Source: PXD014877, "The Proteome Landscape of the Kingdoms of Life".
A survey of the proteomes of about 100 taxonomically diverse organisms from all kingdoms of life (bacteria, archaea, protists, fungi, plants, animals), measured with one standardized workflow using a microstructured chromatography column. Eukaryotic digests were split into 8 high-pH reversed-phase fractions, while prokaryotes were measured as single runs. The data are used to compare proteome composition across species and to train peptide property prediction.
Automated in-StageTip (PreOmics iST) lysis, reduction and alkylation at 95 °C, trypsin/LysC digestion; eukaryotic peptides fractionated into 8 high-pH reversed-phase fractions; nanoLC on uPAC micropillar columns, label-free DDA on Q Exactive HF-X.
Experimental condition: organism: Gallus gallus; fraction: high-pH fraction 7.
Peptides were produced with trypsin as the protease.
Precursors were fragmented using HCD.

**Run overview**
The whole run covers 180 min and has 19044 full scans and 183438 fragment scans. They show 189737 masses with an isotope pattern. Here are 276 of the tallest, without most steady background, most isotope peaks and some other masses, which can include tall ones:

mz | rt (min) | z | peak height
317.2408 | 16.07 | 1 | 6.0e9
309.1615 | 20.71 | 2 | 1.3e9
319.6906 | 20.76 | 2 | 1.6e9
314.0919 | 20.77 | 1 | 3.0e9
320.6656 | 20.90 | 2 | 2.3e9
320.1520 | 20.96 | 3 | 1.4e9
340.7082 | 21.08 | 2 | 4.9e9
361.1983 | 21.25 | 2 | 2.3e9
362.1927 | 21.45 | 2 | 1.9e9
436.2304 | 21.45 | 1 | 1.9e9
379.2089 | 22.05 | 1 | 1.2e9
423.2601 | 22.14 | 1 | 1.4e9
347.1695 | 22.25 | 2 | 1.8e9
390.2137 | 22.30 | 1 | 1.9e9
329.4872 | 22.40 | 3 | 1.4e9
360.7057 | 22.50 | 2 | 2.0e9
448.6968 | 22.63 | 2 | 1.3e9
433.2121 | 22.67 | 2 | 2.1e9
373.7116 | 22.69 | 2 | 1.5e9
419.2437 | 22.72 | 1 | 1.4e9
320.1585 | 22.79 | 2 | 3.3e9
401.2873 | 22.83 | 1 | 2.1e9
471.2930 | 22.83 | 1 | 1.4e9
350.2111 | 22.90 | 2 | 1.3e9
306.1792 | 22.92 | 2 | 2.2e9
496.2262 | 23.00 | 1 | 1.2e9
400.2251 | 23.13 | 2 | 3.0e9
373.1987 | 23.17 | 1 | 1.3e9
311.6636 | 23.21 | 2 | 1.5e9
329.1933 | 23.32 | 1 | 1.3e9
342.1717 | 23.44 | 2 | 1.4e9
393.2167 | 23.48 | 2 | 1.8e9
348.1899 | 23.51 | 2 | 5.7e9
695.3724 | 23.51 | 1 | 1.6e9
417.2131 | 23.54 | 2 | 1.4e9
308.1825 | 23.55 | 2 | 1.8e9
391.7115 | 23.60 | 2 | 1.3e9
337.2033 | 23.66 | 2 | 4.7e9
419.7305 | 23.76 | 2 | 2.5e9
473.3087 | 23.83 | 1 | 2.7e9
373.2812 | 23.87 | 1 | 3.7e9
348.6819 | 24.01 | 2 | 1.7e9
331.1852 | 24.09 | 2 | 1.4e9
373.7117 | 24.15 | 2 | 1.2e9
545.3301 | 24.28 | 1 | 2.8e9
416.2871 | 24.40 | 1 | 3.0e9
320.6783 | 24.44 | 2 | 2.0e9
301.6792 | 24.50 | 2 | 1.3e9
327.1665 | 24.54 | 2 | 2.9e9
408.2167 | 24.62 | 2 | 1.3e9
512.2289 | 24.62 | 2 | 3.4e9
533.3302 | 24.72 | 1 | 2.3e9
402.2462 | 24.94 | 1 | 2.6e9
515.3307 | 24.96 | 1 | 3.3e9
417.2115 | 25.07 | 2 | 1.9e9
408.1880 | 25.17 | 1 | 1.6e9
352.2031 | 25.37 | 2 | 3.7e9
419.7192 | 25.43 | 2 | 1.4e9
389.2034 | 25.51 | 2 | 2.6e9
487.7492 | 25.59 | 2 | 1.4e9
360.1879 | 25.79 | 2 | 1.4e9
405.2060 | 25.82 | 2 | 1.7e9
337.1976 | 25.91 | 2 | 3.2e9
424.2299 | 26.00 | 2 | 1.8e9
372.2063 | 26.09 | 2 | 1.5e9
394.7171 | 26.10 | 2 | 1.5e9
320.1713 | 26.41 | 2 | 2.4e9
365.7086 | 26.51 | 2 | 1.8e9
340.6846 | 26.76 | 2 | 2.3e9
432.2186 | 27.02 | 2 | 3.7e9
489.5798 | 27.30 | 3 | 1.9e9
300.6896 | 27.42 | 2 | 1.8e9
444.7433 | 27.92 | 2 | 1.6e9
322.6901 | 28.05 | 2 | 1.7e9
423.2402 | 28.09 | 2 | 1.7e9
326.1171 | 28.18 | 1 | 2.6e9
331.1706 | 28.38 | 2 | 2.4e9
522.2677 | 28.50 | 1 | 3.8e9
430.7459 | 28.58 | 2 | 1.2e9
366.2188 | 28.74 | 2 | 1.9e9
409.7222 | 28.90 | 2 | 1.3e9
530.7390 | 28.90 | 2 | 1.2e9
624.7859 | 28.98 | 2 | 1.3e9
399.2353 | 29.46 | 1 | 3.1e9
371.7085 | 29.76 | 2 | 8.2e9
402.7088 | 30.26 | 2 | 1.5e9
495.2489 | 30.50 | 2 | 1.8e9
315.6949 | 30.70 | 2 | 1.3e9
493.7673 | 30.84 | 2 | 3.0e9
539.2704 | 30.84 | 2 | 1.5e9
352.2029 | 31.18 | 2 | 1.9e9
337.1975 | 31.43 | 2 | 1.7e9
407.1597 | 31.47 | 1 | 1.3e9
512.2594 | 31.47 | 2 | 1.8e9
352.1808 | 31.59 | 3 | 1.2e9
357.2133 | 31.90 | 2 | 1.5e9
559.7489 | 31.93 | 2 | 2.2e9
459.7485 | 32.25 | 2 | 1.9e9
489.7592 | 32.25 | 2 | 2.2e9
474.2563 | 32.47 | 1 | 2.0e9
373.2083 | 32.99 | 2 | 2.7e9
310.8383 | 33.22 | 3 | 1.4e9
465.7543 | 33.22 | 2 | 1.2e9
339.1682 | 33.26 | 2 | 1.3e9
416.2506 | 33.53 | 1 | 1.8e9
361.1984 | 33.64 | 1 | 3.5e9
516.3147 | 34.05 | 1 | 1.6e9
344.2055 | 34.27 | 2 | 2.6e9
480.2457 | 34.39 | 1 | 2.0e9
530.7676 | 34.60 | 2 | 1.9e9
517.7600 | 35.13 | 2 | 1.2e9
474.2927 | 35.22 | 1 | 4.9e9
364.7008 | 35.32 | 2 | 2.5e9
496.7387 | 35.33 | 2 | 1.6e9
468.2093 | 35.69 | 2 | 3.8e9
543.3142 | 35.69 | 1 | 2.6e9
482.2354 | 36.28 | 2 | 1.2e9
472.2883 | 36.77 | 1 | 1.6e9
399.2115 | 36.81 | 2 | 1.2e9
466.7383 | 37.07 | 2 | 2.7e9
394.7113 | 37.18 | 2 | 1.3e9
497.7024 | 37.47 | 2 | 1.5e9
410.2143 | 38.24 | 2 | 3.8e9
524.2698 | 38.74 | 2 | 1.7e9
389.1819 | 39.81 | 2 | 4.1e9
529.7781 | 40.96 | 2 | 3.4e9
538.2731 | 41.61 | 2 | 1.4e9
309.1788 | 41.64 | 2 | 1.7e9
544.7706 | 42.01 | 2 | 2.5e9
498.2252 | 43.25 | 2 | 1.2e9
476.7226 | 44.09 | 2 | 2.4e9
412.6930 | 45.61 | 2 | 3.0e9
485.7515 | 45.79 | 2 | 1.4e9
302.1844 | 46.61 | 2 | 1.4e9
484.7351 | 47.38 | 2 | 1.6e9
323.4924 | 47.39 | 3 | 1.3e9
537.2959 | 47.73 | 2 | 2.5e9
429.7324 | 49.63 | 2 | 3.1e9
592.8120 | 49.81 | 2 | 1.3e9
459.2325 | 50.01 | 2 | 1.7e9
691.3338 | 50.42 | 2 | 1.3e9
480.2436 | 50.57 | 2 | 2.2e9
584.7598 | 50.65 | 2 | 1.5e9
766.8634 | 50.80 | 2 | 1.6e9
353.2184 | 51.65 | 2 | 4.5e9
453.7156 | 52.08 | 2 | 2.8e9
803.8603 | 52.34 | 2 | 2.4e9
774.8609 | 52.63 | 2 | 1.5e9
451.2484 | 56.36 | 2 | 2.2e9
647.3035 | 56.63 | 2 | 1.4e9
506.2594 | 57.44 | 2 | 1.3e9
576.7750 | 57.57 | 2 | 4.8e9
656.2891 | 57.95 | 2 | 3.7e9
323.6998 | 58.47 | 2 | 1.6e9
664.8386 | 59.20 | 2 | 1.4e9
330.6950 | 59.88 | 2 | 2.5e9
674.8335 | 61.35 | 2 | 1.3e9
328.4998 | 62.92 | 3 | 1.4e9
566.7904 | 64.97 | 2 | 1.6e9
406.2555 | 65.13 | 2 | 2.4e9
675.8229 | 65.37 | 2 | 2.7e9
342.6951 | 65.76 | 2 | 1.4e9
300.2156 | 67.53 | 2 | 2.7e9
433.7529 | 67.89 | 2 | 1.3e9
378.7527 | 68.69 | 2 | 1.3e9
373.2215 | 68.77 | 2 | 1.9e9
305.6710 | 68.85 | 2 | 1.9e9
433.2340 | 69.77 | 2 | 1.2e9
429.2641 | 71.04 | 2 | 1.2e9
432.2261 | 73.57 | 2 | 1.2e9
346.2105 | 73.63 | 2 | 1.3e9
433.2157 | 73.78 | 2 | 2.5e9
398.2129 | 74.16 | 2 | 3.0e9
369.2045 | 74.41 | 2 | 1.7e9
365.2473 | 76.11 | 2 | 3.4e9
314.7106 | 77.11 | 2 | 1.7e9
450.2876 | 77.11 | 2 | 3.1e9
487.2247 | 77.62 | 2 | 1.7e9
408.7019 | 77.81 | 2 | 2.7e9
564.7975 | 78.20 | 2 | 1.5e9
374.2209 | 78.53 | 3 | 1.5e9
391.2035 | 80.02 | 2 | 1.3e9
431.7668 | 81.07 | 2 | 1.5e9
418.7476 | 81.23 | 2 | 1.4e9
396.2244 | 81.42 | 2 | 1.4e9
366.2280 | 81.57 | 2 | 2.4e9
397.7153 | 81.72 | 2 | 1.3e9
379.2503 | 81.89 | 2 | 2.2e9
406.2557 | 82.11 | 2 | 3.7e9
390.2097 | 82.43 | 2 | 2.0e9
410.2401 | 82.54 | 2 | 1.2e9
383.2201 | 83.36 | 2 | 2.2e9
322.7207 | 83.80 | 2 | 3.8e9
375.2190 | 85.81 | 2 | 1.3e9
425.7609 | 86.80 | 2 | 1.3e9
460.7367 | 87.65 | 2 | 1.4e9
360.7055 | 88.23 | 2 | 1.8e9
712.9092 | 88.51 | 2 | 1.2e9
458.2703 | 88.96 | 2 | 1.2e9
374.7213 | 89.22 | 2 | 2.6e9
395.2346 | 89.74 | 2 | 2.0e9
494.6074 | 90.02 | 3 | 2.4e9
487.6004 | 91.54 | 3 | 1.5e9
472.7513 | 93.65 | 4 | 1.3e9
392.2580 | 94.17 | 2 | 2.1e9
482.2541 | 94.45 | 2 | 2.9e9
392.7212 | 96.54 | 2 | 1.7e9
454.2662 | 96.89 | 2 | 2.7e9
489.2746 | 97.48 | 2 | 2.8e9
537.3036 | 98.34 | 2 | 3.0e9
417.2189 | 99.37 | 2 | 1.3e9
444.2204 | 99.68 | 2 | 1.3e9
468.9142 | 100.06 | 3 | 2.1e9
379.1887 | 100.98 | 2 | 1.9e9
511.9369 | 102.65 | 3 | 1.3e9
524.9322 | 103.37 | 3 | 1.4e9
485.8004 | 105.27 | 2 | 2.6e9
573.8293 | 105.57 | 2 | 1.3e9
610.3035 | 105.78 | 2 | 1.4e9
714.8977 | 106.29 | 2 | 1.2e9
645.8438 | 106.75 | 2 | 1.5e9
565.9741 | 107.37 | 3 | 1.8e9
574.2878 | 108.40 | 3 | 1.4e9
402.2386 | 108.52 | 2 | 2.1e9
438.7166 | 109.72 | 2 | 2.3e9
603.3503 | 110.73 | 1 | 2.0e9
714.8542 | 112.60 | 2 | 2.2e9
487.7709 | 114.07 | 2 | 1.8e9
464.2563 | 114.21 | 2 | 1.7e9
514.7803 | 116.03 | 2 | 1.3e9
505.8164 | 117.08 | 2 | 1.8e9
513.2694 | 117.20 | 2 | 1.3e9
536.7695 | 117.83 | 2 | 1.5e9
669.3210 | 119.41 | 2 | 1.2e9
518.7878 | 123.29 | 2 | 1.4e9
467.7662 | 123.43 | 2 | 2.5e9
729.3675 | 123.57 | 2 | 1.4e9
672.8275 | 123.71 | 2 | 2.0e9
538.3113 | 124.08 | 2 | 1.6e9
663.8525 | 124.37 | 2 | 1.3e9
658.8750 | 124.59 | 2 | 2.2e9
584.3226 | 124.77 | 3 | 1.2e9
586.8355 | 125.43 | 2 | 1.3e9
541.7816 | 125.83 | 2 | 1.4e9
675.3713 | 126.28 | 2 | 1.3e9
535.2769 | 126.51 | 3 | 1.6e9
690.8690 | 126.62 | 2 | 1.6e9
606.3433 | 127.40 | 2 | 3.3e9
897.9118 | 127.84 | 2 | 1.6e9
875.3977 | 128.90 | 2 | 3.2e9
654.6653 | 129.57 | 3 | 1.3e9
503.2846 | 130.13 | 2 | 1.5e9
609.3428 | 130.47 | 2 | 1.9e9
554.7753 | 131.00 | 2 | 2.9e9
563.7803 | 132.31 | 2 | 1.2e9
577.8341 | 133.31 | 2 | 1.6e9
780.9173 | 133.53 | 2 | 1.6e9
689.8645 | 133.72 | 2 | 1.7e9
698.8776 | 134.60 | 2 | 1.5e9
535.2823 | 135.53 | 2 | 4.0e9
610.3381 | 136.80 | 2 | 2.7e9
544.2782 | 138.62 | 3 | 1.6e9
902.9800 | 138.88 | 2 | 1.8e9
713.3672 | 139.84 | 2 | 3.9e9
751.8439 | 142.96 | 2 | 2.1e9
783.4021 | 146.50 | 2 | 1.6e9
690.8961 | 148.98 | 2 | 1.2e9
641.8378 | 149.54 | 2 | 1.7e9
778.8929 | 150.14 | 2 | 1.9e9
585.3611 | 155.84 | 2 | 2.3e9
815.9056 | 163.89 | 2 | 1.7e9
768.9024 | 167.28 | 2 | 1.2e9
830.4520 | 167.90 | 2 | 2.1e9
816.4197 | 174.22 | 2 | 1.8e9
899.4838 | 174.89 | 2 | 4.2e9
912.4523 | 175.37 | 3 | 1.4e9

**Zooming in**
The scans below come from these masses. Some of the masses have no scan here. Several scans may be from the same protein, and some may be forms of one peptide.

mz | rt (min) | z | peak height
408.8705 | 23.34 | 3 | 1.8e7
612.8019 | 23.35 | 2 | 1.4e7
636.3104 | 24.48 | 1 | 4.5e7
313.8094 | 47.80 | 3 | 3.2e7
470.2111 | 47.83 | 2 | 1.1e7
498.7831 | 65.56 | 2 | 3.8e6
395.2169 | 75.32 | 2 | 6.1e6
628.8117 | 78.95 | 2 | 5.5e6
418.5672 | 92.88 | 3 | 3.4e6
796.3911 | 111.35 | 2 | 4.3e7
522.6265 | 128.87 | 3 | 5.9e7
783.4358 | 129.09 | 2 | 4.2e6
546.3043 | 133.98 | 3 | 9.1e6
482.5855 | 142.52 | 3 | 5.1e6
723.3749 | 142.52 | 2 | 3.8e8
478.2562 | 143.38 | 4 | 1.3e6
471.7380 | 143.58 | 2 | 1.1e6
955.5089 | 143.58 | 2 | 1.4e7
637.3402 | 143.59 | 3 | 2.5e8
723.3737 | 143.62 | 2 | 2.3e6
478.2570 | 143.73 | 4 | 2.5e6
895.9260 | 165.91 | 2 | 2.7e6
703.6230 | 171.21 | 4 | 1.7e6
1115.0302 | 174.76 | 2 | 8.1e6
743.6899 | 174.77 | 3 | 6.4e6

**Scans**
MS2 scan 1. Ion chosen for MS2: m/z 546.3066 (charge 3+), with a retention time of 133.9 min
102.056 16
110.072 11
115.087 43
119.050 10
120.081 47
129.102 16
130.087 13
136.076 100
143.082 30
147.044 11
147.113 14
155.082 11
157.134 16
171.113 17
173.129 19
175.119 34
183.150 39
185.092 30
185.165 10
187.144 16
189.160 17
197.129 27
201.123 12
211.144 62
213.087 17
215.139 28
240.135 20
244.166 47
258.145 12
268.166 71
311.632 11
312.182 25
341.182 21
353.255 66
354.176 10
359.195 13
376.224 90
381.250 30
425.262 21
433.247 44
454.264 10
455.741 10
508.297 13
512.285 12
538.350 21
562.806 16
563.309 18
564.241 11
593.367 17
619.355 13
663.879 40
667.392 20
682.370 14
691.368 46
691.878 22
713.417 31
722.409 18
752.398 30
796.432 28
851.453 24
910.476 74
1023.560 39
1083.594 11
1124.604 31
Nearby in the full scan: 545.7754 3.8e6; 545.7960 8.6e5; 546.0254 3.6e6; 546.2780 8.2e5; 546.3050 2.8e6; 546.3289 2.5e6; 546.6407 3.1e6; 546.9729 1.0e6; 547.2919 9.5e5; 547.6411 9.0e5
Proposed peptide: AAIGSLTLNEELLHR (confidence 99%)
Peak identities:
910.476  y7
691.368  y12 2+
115.087  a2
1023.560  y8
175.119  y1
1124.604  y9
143.082  b2
796.432  y6
312.182  y2
538.350  y4
425.262  y3
667.392  y5
240.135  int(IGS-H2O)
563.309  y9 2+ iso1
102.056  Imm-E
562.806  y9 2+
682.370  y12-H2O 2+
619.355  y10 2+
359.195  int(GSLT)
512.285  y8 2+
258.145  int(IGS)
110.072  Imm-H
455.741  y7 2+

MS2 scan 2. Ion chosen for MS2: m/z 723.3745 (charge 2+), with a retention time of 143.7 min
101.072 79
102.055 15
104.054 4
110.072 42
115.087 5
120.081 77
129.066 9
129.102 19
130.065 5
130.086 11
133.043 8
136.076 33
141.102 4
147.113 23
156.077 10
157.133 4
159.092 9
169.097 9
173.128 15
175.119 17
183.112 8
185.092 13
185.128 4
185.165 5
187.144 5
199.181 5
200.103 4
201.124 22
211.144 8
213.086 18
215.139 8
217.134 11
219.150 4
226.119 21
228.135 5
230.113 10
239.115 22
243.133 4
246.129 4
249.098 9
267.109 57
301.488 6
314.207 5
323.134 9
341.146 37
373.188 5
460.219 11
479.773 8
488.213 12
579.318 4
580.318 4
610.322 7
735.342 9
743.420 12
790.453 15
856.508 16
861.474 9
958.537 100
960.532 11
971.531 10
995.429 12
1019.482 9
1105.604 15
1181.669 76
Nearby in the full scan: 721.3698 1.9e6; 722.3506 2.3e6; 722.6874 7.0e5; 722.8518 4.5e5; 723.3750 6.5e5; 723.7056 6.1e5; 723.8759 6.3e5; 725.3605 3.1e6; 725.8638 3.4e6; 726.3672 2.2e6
Proposed peptide: DPQFPAGPTALGFK (confidence 90%)
Peak identities:
958.537  y10
101.072  Imm-Q
120.081  Imm-F
341.146  b3
147.113  y1
226.119  int(PAG)
129.102  y1-H2O
213.086  b2
1105.604  y11
790.453  y8
185.092  a2
488.213  b4
460.219  a4
130.086  y1-NH3
323.134  b3-H2O
479.773  y10 2+
373.188  int(PQF)

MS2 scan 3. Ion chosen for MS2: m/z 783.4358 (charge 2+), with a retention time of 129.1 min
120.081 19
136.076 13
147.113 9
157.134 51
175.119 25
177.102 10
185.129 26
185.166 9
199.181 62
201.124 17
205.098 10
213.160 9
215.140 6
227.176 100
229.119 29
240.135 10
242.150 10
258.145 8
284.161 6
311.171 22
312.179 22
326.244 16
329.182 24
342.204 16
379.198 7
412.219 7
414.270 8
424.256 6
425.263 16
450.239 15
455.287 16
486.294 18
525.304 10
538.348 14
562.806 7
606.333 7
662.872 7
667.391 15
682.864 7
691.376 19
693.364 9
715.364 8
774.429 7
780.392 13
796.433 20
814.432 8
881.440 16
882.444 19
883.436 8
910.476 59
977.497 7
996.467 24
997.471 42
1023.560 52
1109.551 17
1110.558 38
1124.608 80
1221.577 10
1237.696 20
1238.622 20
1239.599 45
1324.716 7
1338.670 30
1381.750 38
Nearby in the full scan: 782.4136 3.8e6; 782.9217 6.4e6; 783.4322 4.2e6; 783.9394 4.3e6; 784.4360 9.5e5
Compared with scan 1, this peptide measures about 71.04 Da lighter. Shared peaks include scan 1's y4, y5, y6, y7, y8, y9, y9 2+ and y12 2+.
Proposed peptide: AIGSLTLNEELLHR (confidence 99%)
Peak identities:
227.176  int(LL)
1124.608  y9
199.181  int(LL-CO)
910.476  y7
1023.560  y8
157.134  a2
1381.750  y12
185.129  b2
175.119  y1
329.182  b4
312.179  y2
311.171  b4-H2O
796.433  y6
1237.696  y10
691.376  y12 2+
201.124  int(SL)
425.263  y3
667.391  y5
538.348  y4
242.150  b3
240.135  int(IGS-H2O)
525.304  b6-H2O
258.145  int(IGS)
1324.716  y11
682.864  y12-NH3 2+
562.806  y9 2+
662.872  y11 2+
774.429  parent-H2O 2+
424.256  b5-H2O
215.140  int(LT)

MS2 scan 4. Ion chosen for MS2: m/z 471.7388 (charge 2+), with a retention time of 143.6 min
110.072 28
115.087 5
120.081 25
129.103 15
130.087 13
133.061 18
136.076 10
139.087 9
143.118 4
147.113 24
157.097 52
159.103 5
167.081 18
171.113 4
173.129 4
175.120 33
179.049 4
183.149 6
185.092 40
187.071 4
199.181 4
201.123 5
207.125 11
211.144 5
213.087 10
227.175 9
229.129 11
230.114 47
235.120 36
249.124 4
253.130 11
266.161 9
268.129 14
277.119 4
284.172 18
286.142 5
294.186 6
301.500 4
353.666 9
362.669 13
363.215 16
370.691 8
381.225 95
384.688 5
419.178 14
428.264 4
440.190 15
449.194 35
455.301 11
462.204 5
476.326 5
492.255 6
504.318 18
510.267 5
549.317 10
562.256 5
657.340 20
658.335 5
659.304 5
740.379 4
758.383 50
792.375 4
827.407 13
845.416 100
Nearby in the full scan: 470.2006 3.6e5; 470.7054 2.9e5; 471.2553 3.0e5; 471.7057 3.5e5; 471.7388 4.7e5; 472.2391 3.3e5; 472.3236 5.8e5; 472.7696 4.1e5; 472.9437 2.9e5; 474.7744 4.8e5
Proposed peptide: PSTFEPHK (confidence 99%)
Peak identities:
845.416  y7
381.225  y3
157.097  a2
758.383  y6
185.092  b2
235.120  int(PH)
110.072  Imm-H
120.081  Imm-F
147.113  y1
657.340  y5
284.172  y2
167.081  b2-H2O
363.215  y3-H2O
129.103  y1-H2O
268.129  b3-H2O
130.087  y1-NH3
827.407  y7-H2O
207.125  int(PH-CO)
266.161  y2-H2O
370.691  y6-H2O 2+
492.255  y4-H2O
286.142  b3
562.256  b5
659.304  b6
510.267  y4
249.124  int(TF)
277.119  int(FE)
740.379  y6-H2O

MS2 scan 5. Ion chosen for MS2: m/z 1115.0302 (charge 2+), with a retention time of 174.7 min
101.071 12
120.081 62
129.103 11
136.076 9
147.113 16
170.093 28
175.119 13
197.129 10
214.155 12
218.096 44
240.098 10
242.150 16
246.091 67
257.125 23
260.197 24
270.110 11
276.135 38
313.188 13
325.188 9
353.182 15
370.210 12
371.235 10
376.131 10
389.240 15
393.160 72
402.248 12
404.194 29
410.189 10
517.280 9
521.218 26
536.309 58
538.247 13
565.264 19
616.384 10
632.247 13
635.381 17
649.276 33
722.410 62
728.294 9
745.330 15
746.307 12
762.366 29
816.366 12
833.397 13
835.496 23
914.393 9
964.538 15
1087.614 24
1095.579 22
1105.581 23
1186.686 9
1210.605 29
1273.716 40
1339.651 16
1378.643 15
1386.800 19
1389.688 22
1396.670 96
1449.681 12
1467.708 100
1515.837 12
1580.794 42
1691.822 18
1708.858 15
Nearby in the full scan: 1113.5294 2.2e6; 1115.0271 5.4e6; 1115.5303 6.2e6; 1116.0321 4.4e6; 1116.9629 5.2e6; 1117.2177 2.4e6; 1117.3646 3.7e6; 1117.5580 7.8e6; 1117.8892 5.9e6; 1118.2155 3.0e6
Proposed peptide: NMFQQLAGEDMEISVFELK (confidence 99%)
Peak identities:
1467.708  y13
1396.670  y12
393.160  b3
246.091  b2
120.081  Imm-F
722.410  y6
536.309  y4
218.096  a2
1580.794  y14
276.135  int(FQ)
649.276  b5
762.366  b6
1210.605  y10
404.194  int(FQQ)
521.218  b4
260.197  y2
257.125  int(QQ)
835.496  y7
1095.579  y9
1691.822  y15-NH3
635.381  y5
147.113  y1
242.150  int(QL)
1339.651  y11
389.240  y3
964.538  y8
1708.858  y15
745.330  b6-NH3
833.397  b7
632.247  b5-NH3
313.188  int(QLA)
816.366  b7-NH3
214.155  int(QL-CO)
370.210  int(QQL)
101.071  Imm-Q
129.103  y1-H2O
376.131  b3-NH3
517.280  int(FQQL)

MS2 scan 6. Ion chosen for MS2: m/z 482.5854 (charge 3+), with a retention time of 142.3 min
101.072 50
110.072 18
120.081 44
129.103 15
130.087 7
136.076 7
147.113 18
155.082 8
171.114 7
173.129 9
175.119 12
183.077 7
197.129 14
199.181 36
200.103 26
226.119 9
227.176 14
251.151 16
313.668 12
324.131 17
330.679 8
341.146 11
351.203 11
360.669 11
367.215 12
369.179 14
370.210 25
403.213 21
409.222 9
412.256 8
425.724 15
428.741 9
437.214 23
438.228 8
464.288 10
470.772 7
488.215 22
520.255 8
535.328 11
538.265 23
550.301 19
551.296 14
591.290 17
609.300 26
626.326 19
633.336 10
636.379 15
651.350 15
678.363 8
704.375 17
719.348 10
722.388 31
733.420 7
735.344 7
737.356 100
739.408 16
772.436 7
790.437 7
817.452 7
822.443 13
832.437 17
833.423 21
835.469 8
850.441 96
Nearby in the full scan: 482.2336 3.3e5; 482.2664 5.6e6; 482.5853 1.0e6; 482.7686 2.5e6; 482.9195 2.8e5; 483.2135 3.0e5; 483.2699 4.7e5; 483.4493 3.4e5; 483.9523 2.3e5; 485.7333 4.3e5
Same neutral mass as scan 2, in a different charge state. Recurring here: scan 2's b3, b4, y1 and y8.
Proposed peptide: DPQFPAGPTALGFK (confidence 99%)
Peak identities:
101.072  Imm-Q
120.081  Imm-F
488.215  b4
147.113  y1
636.379  y6
129.103  y1-H2O
367.215  y7 2+
351.203  y3
535.328  y5
341.146  b3
464.288  y4
772.436  y8-H2O
733.420  y7
470.772  y10-H2O 2+
130.087  y1-NH3
790.437  y8

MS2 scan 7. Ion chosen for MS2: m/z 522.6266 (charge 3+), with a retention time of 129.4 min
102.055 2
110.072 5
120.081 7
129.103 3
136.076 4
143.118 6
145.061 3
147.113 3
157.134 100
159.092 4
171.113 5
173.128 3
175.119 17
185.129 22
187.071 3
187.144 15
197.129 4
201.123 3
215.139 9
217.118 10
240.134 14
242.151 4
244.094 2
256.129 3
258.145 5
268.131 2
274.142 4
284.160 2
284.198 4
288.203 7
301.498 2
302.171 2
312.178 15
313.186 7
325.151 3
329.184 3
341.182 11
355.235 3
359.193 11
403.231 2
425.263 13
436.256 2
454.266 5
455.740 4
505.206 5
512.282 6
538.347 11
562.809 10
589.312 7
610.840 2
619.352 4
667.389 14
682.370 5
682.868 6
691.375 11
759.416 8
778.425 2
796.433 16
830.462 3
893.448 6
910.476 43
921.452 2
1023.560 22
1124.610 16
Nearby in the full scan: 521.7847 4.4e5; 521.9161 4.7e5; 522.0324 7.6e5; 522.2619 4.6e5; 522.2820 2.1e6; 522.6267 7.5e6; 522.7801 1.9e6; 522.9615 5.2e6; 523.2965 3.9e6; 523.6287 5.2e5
Same neutral mass as scan 3, in a different charge state and at about the same time. Shared peaks include scan 3's y4, y5, y6, y7, y8, y9, y9 2+ and y12 2+.
Proposed peptide: AIGSLTLNEELLHR (confidence 99%)
Peak identities:
157.134  a2
910.476  y7
1023.560  y8
185.129  b2
175.119  y1
796.433  y6
1124.610  y9
187.144  int(LT-CO)
312.178  y2
240.134  int(IGS-H2O)
667.389  y5
425.263  y3
691.375  y12 2+
359.193  int(GSLT)
538.347  y4
562.809  y9 2+
215.139  int(LT)
143.118  int(IG-CO)
682.868  y12-NH3 2+
893.448  y7-NH3
512.282  y8 2+
682.370  y12-H2O 2+
258.145  int(IGS)
171.113  int(IG)
110.072  Imm-H
242.151  b3
197.129  int(LT-H2O)
619.352  y10 2+
455.740  y7 2+
173.128  int(SL-CO)
201.123  int(SL)
329.184  b4
145.061  int(GS)
102.055  Imm-E
610.840  y10-NH3 2+
778.425  y6-H2O
284.160  int(SLT-H2O)
244.094  int(NE)
302.171  int(SLT)

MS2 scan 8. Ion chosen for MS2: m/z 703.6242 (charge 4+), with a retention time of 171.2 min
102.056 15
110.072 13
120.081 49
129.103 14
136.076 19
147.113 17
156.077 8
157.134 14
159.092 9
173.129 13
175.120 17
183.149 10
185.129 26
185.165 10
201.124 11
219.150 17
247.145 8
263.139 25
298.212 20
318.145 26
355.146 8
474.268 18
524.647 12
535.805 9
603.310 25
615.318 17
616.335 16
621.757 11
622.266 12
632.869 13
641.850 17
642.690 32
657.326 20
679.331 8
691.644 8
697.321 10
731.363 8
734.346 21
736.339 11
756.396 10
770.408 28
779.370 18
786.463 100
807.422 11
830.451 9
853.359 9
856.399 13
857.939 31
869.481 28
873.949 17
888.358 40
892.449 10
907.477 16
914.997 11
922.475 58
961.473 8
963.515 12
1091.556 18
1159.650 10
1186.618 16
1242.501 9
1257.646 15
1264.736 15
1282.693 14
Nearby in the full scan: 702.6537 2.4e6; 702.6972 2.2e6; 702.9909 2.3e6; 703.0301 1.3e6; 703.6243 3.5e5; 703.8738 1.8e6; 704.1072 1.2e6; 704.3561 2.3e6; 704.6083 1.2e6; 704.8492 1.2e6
Proposed peptide: LPPGEYIVVPSTFEPHK[+57.0215]EADFILR (confidence 20%); or LPPGEYIVVPSTFEPH[+57.0215]KEADFILR (confidence 10%)
Peak identities for the first candidate:
922.475  y15 2+
120.081  Imm-F
869.481  b8
770.408  b7
657.326  b6
136.076  Imm-Y
615.318  y15 3+
641.850  y10 2+
873.949  y14 2+
175.120  y1
102.056  Imm-E
1282.693  y10
110.072  Imm-H
183.149  a2

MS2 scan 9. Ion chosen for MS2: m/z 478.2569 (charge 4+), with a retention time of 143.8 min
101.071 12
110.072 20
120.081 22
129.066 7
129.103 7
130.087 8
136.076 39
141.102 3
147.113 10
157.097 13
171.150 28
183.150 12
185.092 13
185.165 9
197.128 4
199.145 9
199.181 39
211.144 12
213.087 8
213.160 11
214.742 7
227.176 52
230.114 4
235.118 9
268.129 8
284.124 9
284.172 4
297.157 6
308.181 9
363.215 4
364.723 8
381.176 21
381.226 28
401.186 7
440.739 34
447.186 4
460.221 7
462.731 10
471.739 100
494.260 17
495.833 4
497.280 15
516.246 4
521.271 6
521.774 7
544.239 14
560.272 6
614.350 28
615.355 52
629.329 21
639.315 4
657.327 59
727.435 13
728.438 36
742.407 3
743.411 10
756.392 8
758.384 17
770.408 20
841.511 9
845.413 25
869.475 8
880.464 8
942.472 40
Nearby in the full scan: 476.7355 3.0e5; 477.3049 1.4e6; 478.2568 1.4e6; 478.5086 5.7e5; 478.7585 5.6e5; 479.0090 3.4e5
Compared with scan 4, the neutral mass is about 967.54 Da heavier. Shared peaks include scan 4's y1, y2, y3, y6 and y7.
Proposed peptide: LPPGEYVLVPSTFEPHK (confidence 60%); or LPPGEYIVVPSTFEPHK (confidence 30%)
Peak identities for the first candidate:
471.739  y8 2+
657.327  b6
942.472  y8
136.076  Imm-Y
381.226  y3
845.413  y7
120.081  Imm-F
381.176  int(PPGE)
629.329  a6
110.072  Imm-H
758.384  y6
494.260  b5
544.239  int(PPGEY)
185.092  int(PS)
157.097  int(PS-CO)
211.144  b2
183.150  a2
213.160  int(VL)
462.731  y8-H2O 2+
147.113  y1
185.165  int(VL-CO)
284.124  int(PGE)
235.118  int(PH)
869.475  b8
756.392  b7
130.087  y1-NH3
129.103  y1-H2O
521.774  y9 2+ iso1
521.271  y9 2+
363.215  y3-H2O
447.186  int(PGEY)
197.128  int(VP)
284.172  y2
639.315  b6-H2O

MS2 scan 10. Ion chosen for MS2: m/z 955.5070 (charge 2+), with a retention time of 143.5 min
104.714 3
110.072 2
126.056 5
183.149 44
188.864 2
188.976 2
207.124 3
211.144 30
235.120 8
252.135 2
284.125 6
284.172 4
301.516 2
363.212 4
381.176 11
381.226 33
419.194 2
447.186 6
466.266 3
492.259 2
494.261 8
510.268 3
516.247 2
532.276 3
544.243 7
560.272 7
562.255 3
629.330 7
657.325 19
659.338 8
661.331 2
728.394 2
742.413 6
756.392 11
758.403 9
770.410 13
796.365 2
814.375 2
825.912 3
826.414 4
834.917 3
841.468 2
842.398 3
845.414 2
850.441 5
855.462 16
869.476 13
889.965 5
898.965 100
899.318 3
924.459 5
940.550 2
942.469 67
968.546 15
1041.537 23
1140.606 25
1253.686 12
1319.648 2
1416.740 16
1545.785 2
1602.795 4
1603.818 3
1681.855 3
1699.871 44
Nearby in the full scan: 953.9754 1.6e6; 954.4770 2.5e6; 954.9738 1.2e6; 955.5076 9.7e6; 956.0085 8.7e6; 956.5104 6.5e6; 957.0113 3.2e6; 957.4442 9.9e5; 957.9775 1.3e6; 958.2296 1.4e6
Against scan 4, the neutral mass is about 967.54 Da heavier. The two peak together, so the shorter may have broken off the longer in the ion source. Shared peaks include scan 4's y2, y3, y4 and y7. Moved by the same mass: that scan's b3 to 1253.686 (b12 here).
Proposed peptide: LPPGEYIVVPSTFEPHK (confidence 98%)
Peak identities:
898.965  y16 2+
942.469  y8
1699.871  y15
183.149  a2
381.226  y3
211.144  b2
1140.606  y10
1041.537  y9
657.325  b6
968.546  b9
770.410  b7
869.476  b8
1253.686  b12
381.176  int(PPGE)
494.261  b5
235.120  int(PH)
659.338  int(PGEYIV)
629.330  a6
544.243  int(PPGEY)
560.272  int(PGEYI)
742.413  a7
447.186  int(PGEY)
284.125  int(PGE)
889.965  y16-H2O 2+
924.459  y8-H2O
850.441  y15 2+
363.212  y3-H2O
284.172  y2
466.266  a5
1681.855  y15-H2O
510.268  y4
562.255  int(PSTFE)
207.124  int(PH-CO)
1545.785  y13
845.414  y7
110.072  Imm-H
492.259  y4-H2O
252.135  int(PPG)
940.550  a9

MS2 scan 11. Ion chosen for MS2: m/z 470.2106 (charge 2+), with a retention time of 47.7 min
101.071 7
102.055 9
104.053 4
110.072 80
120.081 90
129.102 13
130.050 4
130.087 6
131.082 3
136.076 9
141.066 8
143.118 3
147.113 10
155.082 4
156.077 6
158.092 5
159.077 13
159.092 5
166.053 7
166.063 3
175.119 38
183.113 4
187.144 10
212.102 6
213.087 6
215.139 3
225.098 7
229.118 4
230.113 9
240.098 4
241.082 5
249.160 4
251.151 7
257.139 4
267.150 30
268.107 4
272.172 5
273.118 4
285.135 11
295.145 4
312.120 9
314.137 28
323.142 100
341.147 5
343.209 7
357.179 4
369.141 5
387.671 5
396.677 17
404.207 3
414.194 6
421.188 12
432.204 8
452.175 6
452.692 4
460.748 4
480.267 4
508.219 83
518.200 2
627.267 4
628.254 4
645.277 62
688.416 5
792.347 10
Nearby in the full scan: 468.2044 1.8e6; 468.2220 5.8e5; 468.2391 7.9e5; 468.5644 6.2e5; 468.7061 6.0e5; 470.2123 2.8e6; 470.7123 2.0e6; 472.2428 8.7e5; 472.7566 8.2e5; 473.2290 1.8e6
Proposed peptide: FFHSMDR (confidence 98%)
Peak identities:
323.142  y5 2+
120.081  Imm-F
508.219  y4
110.072  Imm-H
645.277  y5
175.119  y1
267.150  a2
314.137  y5-H2O 2+
396.677  y6 2+
421.188  y3
285.135  int(FH)
792.347  y6
432.204  b3
225.098  int(HS)
414.194  b3-H2O
158.092  y1-NH3
387.671  y6-H2O 2+
104.053  Imm-M
627.267  y5-H2O
628.254  y5-NH3
257.139  int(FH-CO)
295.145  b2
273.118  y2-NH3
404.207  a3

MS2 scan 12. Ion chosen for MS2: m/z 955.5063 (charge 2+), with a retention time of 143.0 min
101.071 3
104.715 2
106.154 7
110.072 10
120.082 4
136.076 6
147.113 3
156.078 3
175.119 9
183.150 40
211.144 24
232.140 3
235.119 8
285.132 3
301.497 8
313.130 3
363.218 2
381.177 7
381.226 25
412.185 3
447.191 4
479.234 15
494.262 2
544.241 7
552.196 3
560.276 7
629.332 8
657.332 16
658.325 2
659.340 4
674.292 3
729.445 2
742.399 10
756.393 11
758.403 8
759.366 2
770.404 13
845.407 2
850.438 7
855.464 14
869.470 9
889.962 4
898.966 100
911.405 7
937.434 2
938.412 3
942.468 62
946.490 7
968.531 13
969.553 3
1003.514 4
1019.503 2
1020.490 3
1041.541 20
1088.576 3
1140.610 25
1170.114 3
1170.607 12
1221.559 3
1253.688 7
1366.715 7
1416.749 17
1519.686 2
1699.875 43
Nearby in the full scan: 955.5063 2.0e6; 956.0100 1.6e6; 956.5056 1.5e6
Same precursor as scan 10. The peaks in common include scan 10's y3, y7, y8, y9, y10, y15, y15 2+ and y16 2+.
Proposed peptide: LPPGEYIVVPSTFEPHK (confidence 95%)
Peak identities:
898.966  y16 2+
942.468  y8
1699.875  y15
183.150  a2
381.226  y3
1140.610  y10
211.144  b2
1041.541  y9
1416.749  y12
657.332  b6
770.404  b7
110.072  Imm-H
869.470  b8
235.119  int(PH)
629.332  a6
946.490  parent-H2O 2+
1253.688  b12
560.276  int(PGEYI)
544.241  int(PPGEY)
850.438  y15 2+
381.177  int(PPGE)
136.076  Imm-Y
120.082  Imm-F
659.340  int(PGEYIV)
889.962  y16-H2O 2+
447.191  int(PGEY)
147.113  y1
845.407  y7
494.262  b5

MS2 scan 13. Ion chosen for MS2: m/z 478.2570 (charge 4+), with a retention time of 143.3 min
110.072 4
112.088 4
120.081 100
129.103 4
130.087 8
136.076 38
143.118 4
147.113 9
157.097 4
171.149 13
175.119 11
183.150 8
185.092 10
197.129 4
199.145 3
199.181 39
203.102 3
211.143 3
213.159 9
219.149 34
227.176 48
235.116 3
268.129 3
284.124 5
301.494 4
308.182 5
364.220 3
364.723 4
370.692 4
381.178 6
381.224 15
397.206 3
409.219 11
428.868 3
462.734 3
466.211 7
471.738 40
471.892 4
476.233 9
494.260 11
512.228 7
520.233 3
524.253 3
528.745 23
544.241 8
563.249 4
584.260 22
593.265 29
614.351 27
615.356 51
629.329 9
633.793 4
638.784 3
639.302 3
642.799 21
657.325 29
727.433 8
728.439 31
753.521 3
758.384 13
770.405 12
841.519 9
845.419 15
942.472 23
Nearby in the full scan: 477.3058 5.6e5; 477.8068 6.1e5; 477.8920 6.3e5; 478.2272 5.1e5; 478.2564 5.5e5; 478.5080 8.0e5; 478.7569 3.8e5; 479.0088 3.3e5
The same neutral mass as scan 10, in a different charge state and at about the same time. Recurring here: that scan's b2, b5, b6, b7, y3, y7 and y8.
Proposed peptide: LPPGEYIVVPSTFEPHK (confidence 70%); or LPPGEYVLVPSTFEPHK (confidence 25%)
Peak identities for the first candidate:
120.081  Imm-F
471.738  y8 2+
136.076  Imm-Y
657.325  b6
942.472  y8
381.224  y3
845.419  y7
758.384  y6
770.405  b7
494.260  b5
147.113  y1
629.329  a6
183.150  a2
544.241  int(PPGEY)
130.087  y1-NH3
381.178  int(PPGE)
284.124  int(PGE)
129.103  y1-H2O
110.072  Imm-H
370.692  y6-H2O 2+
462.734  y8-H2O 2+
211.143  b2

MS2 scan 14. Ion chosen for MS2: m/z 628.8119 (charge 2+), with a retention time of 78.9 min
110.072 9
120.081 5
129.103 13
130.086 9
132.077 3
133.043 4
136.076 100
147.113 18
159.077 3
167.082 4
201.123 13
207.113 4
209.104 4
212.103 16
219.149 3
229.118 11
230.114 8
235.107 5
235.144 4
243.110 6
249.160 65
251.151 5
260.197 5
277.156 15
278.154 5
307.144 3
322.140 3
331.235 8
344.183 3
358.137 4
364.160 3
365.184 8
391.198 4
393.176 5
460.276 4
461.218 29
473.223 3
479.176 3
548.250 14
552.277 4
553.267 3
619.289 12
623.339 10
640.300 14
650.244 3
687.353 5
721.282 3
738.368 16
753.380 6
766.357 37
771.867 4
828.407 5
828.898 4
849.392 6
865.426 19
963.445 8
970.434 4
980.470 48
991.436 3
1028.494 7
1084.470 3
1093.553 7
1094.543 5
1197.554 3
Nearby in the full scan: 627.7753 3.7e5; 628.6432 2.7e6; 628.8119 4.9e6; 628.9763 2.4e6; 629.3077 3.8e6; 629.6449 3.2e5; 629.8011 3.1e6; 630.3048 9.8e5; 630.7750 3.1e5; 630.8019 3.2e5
Proposed peptide: YLNQDYEALK (confidence 99%)
Peak identities:
136.076  Imm-Y
249.160  a2
980.470  y8
147.113  y1
738.368  y6
277.156  b2
129.103  y1-H2O
623.339  y5
130.086  y1-NH3
963.445  y8-NH3
331.235  y3
1093.553  y9
243.110  int(NQ)
849.392  y7-NH3
260.197  y2
460.276  y4
358.137  int(NQD)
391.198  b3
479.176  int(DYEA)
Likely also present: VELHAHLNGC[+57.0215]ISSSTMK/3 at m/z 628.64, with b2 229.118, y2 278.154, y5 553.267, y6 640.300, y7 753.380, y9 970.434, y11 1197.554

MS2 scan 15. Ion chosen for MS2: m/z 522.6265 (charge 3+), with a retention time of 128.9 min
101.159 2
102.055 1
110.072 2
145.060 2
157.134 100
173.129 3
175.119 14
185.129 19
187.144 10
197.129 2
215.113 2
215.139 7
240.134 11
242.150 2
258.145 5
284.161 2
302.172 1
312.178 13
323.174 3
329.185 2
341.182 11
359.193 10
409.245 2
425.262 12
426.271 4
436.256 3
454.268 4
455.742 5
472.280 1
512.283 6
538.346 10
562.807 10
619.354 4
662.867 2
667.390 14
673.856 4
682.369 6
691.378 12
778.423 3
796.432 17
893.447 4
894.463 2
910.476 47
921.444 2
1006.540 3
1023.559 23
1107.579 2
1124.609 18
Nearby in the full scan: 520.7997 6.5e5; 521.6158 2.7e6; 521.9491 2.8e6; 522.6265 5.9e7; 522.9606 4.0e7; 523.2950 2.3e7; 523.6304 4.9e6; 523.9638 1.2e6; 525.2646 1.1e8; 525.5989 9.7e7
The same precursor as scan 7. The peaks in common include that scan's y7, y7 2+, y8, y8 2+, y9, y9 2+, y10 2+ and y12 2+.
Proposed peptide: AIGSLTLNEELLHR (confidence 99%)
Peak identities:
157.134  a2
910.476  y7
1023.559  y8
185.129  b2
1124.609  y9
796.432  y6
667.390  y5
175.119  y1
312.178  y2
425.262  y3
691.378  y12 2+
240.134  int(IGS-H2O)
187.144  int(LT-CO)
562.807  y9 2+
359.193  int(GSLT)
538.346  y4
215.139  int(LT)
682.369  y12-H2O 2+
512.283  y8 2+
258.145  int(IGS)
455.742  y7 2+
619.354  y10 2+
893.447  y7-NH3
1006.540  y8-NH3
778.423  y6-H2O
242.150  b3
1107.579  y9-NH3
284.161  int(SLT-H2O)
110.072  Imm-H
145.060  int(GS)
329.185  b4
197.129  int(LT-H2O)
662.867  y11 2+
102.055  Imm-E
302.172  int(SLT)

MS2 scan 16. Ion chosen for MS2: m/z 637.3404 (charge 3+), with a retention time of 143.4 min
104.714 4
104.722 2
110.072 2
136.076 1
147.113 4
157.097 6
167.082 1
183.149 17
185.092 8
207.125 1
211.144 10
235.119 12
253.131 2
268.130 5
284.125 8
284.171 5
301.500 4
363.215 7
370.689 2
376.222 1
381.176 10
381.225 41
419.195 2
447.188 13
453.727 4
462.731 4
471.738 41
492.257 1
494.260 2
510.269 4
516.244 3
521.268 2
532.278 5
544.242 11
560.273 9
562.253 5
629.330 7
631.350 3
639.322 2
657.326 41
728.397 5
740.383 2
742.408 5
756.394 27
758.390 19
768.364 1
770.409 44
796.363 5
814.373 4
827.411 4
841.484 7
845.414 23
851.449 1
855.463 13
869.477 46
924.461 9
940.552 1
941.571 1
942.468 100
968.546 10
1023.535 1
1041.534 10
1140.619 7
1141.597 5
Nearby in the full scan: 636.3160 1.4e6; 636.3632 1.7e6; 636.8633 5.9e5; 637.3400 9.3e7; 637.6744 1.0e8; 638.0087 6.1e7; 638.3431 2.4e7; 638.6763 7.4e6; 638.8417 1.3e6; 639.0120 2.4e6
The same neutral mass as scan 10, at another charge and at about the same time. Recurring here: that scan's b8, b9, y2, y3, y4, y7, y8 and y9.
Proposed peptide: LPPGEYIVVPSTFEPHK (confidence 55%); or LPPGEYVLVPSTFEPHK (confidence 40%)
Peak identities for the first candidate:
942.468  y8
869.477  b8
770.409  b7
657.326  b6
471.738  y8 2+
381.225  y3
845.414  y7
758.390  y6
183.149  a2
447.188  int(PGEY)
235.119  int(PH)
544.242  int(PPGEY)
381.176  int(PPGE)
211.144  b2
1041.534  y9
968.546  b9
560.273  int(PGEYI)
924.461  y8-H2O
284.125  int(PGE)
185.092  int(PS)
363.215  y3-H2O
841.484  a8
629.330  a6
157.097  int(PS-CO)
562.253  int(PSTFE)
742.408  a7
284.171  y2
462.731  y8-H2O 2+
147.113  y1
827.411  y7-H2O
510.269  y4
110.072  Imm-H
370.689  y6-H2O 2+
494.260  b5
639.322  b6-H2O
521.268  y9 2+
492.257  y4-H2O
376.222  int(YIV)
940.552  a9
207.125  int(PH-CO)
1023.535  y9-H2O
167.082  int(PS-H2O)
136.076  Imm-Y

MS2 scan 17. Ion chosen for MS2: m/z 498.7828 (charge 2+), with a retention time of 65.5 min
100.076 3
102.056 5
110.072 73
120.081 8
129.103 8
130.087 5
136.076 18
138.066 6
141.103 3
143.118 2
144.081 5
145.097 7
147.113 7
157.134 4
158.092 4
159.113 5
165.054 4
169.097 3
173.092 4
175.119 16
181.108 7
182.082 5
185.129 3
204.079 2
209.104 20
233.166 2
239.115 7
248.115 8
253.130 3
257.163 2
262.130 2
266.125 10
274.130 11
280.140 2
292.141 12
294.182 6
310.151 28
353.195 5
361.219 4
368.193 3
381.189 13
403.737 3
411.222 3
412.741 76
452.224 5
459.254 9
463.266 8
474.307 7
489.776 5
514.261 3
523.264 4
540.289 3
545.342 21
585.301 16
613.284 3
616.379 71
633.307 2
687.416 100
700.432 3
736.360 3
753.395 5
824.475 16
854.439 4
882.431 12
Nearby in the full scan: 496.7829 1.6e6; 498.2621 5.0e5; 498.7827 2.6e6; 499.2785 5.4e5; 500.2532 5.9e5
Proposed peptide: ATHAALAVSR (confidence 95%)
Peak identities:
687.416  y7
412.741  y8 2+
110.072  Imm-H
616.379  y6
310.151  b3
545.342  y5
209.104  int(HA)
175.119  y1
824.475  y8
381.189  b4
292.141  b3-H2O
463.266  y9 2+
239.115  int(TH)
181.108  int(HA-CO)
145.097  a2
452.224  b5
353.195  a4
489.776  parent-H2O 2+
361.219  y3
173.092  b2
158.092  y1-NH3
157.134  int(AL-CO)
185.129  int(AL)
403.737  y8-H2O 2+
280.140  int(HAA)

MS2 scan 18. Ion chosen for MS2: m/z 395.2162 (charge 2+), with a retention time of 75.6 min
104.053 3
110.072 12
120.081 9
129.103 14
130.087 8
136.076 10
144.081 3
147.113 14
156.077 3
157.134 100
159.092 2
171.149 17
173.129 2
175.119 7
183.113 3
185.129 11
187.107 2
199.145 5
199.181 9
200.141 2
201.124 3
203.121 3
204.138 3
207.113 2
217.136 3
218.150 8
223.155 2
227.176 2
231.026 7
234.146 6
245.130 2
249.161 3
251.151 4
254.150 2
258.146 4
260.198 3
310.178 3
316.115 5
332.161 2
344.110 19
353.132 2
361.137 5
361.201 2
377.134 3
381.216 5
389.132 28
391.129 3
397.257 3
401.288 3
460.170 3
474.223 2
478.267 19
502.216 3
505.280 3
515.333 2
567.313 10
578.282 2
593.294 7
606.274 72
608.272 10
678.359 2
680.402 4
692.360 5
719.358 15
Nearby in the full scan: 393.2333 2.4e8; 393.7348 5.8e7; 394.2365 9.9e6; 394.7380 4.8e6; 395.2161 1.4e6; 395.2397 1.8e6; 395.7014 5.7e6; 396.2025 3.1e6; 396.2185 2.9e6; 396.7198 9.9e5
Proposed peptide: no peptide assigned

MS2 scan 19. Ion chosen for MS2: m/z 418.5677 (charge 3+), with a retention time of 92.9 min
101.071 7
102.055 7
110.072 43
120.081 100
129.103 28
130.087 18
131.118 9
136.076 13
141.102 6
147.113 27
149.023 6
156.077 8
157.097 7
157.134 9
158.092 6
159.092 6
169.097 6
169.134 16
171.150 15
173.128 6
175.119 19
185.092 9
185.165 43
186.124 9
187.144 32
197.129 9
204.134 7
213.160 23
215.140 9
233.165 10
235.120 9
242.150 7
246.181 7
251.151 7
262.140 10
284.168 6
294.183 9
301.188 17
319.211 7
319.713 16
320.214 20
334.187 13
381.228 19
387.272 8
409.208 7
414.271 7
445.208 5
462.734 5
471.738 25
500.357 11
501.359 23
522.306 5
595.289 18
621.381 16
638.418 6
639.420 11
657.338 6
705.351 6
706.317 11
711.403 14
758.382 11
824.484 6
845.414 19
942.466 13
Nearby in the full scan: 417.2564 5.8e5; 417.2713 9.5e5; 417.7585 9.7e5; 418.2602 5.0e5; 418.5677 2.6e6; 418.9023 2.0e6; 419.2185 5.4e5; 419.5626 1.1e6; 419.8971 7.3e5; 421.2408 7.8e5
Compared with scan 4, this peptide measures about 311.22 Da heavier. The peaks in common include that scan's y1, y2, y3, y5, y6 and y7.
Proposed peptide: IVVPSTFEPHK (confidence 99%)
Peak identities:
120.081  Imm-F
110.072  Imm-H
185.165  a2
129.103  y1-H2O
147.113  y1
471.738  y8 2+
213.160  b2
381.228  y3
845.414  y7
130.087  y1-NH3
169.134  int(VP-CO)
942.466  y8
758.382  y6
185.092  int(PS)
235.120  int(PH)
197.129  int(VP)
102.055  Imm-E
157.097  int(PS-CO)
657.338  y5
284.168  y2
462.734  y8-H2O 2+

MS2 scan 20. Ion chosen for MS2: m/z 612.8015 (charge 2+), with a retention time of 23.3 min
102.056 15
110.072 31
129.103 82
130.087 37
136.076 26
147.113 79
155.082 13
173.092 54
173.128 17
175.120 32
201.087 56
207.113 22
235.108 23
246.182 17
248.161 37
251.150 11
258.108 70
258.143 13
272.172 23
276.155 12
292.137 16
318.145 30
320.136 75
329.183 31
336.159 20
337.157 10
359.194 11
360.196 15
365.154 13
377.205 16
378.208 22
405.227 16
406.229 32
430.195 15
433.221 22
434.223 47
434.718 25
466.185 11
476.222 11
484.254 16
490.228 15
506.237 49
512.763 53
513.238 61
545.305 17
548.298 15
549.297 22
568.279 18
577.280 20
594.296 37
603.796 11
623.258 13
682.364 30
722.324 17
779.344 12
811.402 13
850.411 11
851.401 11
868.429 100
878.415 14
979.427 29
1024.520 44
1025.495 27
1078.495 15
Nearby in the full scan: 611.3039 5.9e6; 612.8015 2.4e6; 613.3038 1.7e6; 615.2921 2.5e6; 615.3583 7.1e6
Proposed peptide: AEGVGEHNNAVK (confidence 99%)
Peak identities:
868.429  y8
129.103  y1-H2O
147.113  y1
258.108  b3
201.087  b2
173.092  a2
512.763  y10 2+
1024.520  y10
130.087  y1-NH3
110.072  Imm-H
682.364  y6
979.427  b10
434.718  y8 2+
577.280  y11 2+
568.279  y11-H2O 2+
545.305  y5
246.182  y2
484.254  y9 2+
1078.495  b11
102.056  Imm-E
811.402  y7
851.401  y8-NH3
603.796  parent-H2O 2+
850.411  y8-H2O

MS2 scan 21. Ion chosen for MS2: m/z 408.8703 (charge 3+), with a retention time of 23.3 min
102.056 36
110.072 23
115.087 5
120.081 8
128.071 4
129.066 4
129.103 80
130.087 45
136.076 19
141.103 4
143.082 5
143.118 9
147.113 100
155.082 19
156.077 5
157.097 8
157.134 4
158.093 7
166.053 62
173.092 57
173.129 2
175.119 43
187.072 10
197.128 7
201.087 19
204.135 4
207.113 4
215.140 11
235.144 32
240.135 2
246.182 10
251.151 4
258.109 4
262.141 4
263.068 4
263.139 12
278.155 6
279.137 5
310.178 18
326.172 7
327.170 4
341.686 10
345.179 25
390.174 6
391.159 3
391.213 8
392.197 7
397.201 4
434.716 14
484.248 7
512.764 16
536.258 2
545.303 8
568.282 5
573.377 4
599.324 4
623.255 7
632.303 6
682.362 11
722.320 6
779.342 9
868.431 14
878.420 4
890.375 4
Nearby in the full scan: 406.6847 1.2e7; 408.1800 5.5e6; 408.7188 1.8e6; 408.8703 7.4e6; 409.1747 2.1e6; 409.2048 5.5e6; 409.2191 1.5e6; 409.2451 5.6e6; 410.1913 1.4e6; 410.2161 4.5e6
Same neutral mass as scan 20, in a different charge state and at about the same time. The peaks in common include scan 20's y1, y2, y5, y6, y8, y8 2+, y9 2+ and y10 2+.
Proposed peptide: AEGVGEHNNAVK (confidence 99%)
Peak identities:
147.113  y1
129.103  y1-H2O
173.092  a2
130.087  y1-NH3
102.056  Imm-E
110.072  Imm-H
201.087  b2
512.764  y10 2+
434.716  y8 2+
868.431  y8
682.362  y6
246.182  y2
341.686  y6 2+
545.303  y5
484.248  y9 2+
568.282  y11-H2O 2+
258.109  b3
890.375  b9-H2O
397.201  y7-H2O 2+

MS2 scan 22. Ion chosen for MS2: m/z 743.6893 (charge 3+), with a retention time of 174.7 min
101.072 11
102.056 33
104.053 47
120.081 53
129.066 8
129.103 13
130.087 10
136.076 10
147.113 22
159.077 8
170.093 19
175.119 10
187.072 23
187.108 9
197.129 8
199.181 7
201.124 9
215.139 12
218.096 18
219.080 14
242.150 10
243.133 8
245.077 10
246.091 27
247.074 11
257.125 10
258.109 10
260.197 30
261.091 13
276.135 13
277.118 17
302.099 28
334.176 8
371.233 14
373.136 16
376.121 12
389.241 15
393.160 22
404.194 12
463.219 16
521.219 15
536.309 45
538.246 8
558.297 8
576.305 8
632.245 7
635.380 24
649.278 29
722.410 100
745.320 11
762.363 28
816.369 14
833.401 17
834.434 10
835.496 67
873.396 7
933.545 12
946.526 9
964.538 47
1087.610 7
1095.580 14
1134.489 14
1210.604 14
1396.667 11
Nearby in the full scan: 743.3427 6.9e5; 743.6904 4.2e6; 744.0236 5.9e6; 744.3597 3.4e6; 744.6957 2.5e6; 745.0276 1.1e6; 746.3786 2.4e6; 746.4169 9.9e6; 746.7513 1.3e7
Same neutral mass as scan 5, at another charge and at about the same time. Recurring here: that scan's y4, y5, y6, y7, y8, y9, y10 and y12.
Proposed peptide: NMFQQLAGEDMEISVFELK (confidence 99%)
Peak identities:
722.410  y6
835.496  y7
120.081  Imm-F
104.053  Imm-M
964.538  y8
536.309  y4
102.056  Imm-E
260.197  y2
649.278  b5
302.099  int(GED)
762.363  b6
246.091  b2
635.380  y5
187.072  int(GE)
393.160  b3
147.113  y1
218.096  a2
277.118  int(FE)
833.401  b7
373.136  int(AGED)
463.219  int(SVFE)
521.219  b4
389.241  y3
219.080  int(DM-CO)
1134.489  b10
816.369  b7-NH3
1210.604  y10
371.233  y3-H2O
1095.580  y9
261.091  int(ME)
129.103  y1-H2O
276.135  int(FQ)
376.121  int(EDM)
215.139  int(EI-CO)
404.194  int(FQQ)
1396.667  y12
247.074  int(DM)
101.072  Imm-Q
130.087  y1-NH3
258.109  int(AGE)
257.125  int(QQ)
245.077  int(ED)
242.150  int(QL)
187.108  int(SV)
946.526  y8-H2O
201.124  int(IS)
243.133  int(EI)
334.176  int(SVF)
159.077  int(GE-CO)
129.066  int(AG)
873.396  b8-NH3

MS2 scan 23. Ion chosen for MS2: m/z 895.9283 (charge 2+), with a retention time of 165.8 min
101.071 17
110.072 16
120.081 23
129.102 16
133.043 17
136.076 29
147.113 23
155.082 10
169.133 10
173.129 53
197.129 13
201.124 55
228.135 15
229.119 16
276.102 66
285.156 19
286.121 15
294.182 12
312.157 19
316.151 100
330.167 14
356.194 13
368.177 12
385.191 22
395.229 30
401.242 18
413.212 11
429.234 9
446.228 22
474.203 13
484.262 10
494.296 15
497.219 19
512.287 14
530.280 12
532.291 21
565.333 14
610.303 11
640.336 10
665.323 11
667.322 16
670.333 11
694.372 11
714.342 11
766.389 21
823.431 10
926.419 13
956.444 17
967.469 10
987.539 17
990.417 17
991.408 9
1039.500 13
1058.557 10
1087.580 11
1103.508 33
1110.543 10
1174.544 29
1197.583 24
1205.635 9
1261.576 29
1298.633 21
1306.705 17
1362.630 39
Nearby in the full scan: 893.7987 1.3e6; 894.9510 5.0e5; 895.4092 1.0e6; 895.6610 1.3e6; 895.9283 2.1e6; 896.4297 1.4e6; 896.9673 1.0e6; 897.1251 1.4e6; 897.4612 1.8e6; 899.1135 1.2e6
Proposed peptide: SIDITSAFDM[+15.9949]EAVTFK (confidence 99%)
Peak identities:
316.151  b3
201.124  b2
173.129  a2
1362.630  y12
1103.508  y9
395.229  y3
1261.576  y11
1174.544  y10
1197.583  y11-CH4SO
120.081  Imm-F
147.113  y1
1298.633  y12-CH4SO
312.157  int(DIT-H2O)
401.242  a4
956.444  y8
129.102  y1-H2O
229.119  int(ID)
494.296  y4
330.167  int(DIT)
565.333  y5
530.280  b5
294.182  y2
694.372  y6
670.333  b7-H2O
1110.543  y10-CH4SO
429.234  b4

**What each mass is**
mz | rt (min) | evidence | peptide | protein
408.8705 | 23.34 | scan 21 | AEGVGEHNNAVK | Calpain-1 catalytic subunit (P00789)
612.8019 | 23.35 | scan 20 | AEGVGEHNNAVK | Calpain-1 catalytic subunit (P00789)
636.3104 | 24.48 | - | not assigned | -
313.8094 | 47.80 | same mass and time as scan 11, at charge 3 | FFHSMDR | Calpain-1 catalytic subunit (P00789)
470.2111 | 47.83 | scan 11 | FFHSMDR | Calpain-1 catalytic subunit (P00789)
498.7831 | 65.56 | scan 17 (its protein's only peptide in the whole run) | ATHAALAVSR | GAPB (rests on one peptide)
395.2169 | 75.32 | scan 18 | not assigned | -
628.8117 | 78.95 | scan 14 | YLNQDYEALK | Calpain-1 catalytic subunit (P00789)
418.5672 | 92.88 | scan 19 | IVVPSTFEPHK | Calpain-1 catalytic subunit (P00789)
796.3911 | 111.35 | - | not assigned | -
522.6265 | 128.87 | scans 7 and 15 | AIGSLTLNEELLHR | Calpain-1 catalytic subunit (P00789)
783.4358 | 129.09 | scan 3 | AIGSLTLNEELLHR | Calpain-1 catalytic subunit (P00789)
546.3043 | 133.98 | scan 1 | AAIGSLTLNEELLHR | Calpain-1 catalytic subunit (P00789)
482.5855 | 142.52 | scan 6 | DPQFPAGPTALGFK | Calpain-1 catalytic subunit (P00789)
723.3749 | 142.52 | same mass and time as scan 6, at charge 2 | DPQFPAGPTALGFK | Calpain-1 catalytic subunit (P00789)
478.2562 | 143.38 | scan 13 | LPPGEYIVVPSTFEPHK (uncertain) | Calpain-1 catalytic subunit (P00789), if the peptide is right
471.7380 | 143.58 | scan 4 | PSTFEPHK | Calpain-1 catalytic subunit (P00789) (or a close relative)
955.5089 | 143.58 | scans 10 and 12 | LPPGEYIVVPSTFEPHK | Calpain-1 catalytic subunit (P00789)
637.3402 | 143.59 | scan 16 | LPPGEYIVVPSTFEPHK (uncertain) | Calpain-1 catalytic subunit (P00789), if the peptide is right
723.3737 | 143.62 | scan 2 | DPQFPAGPTALGFK | Calpain-1 catalytic subunit (P00789)
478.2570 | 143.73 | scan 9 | LPPGEYVLVPSTFEPHK (uncertain) | -
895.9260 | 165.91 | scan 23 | SIDITSAFDM[+15.9949]EAVTFK | Calpain-1 catalytic subunit (P00789)
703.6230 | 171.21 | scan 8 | LPPGEYIVVPSTFEPHK[+57.0215]EADFILR (only a guess) | Calpain-1 catalytic subunit (P00789), if the peptide is right
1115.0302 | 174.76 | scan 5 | NMFQQLAGEDMEISVFELK | Calpain-1 catalytic subunit (P00789)
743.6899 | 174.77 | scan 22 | NMFQQLAGEDMEISVFELK | Calpain-1 catalytic subunit (P00789)

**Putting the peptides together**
- Scans 1, 2, 3, 4, 5, 6, 7, 10, 11, 12, 14, 15, 19, 20, 21, 22 and 23: 11 peptides of Calpain-1 catalytic subunit (P00789). These scans cover residues 18-39, 51-64, 112-126, 244-259, 480-496, 540-558 and 679-685 of its 705 residues. 1 of the peptides could also come from a close relative. Scans 8, 13 and 16 may belong here too.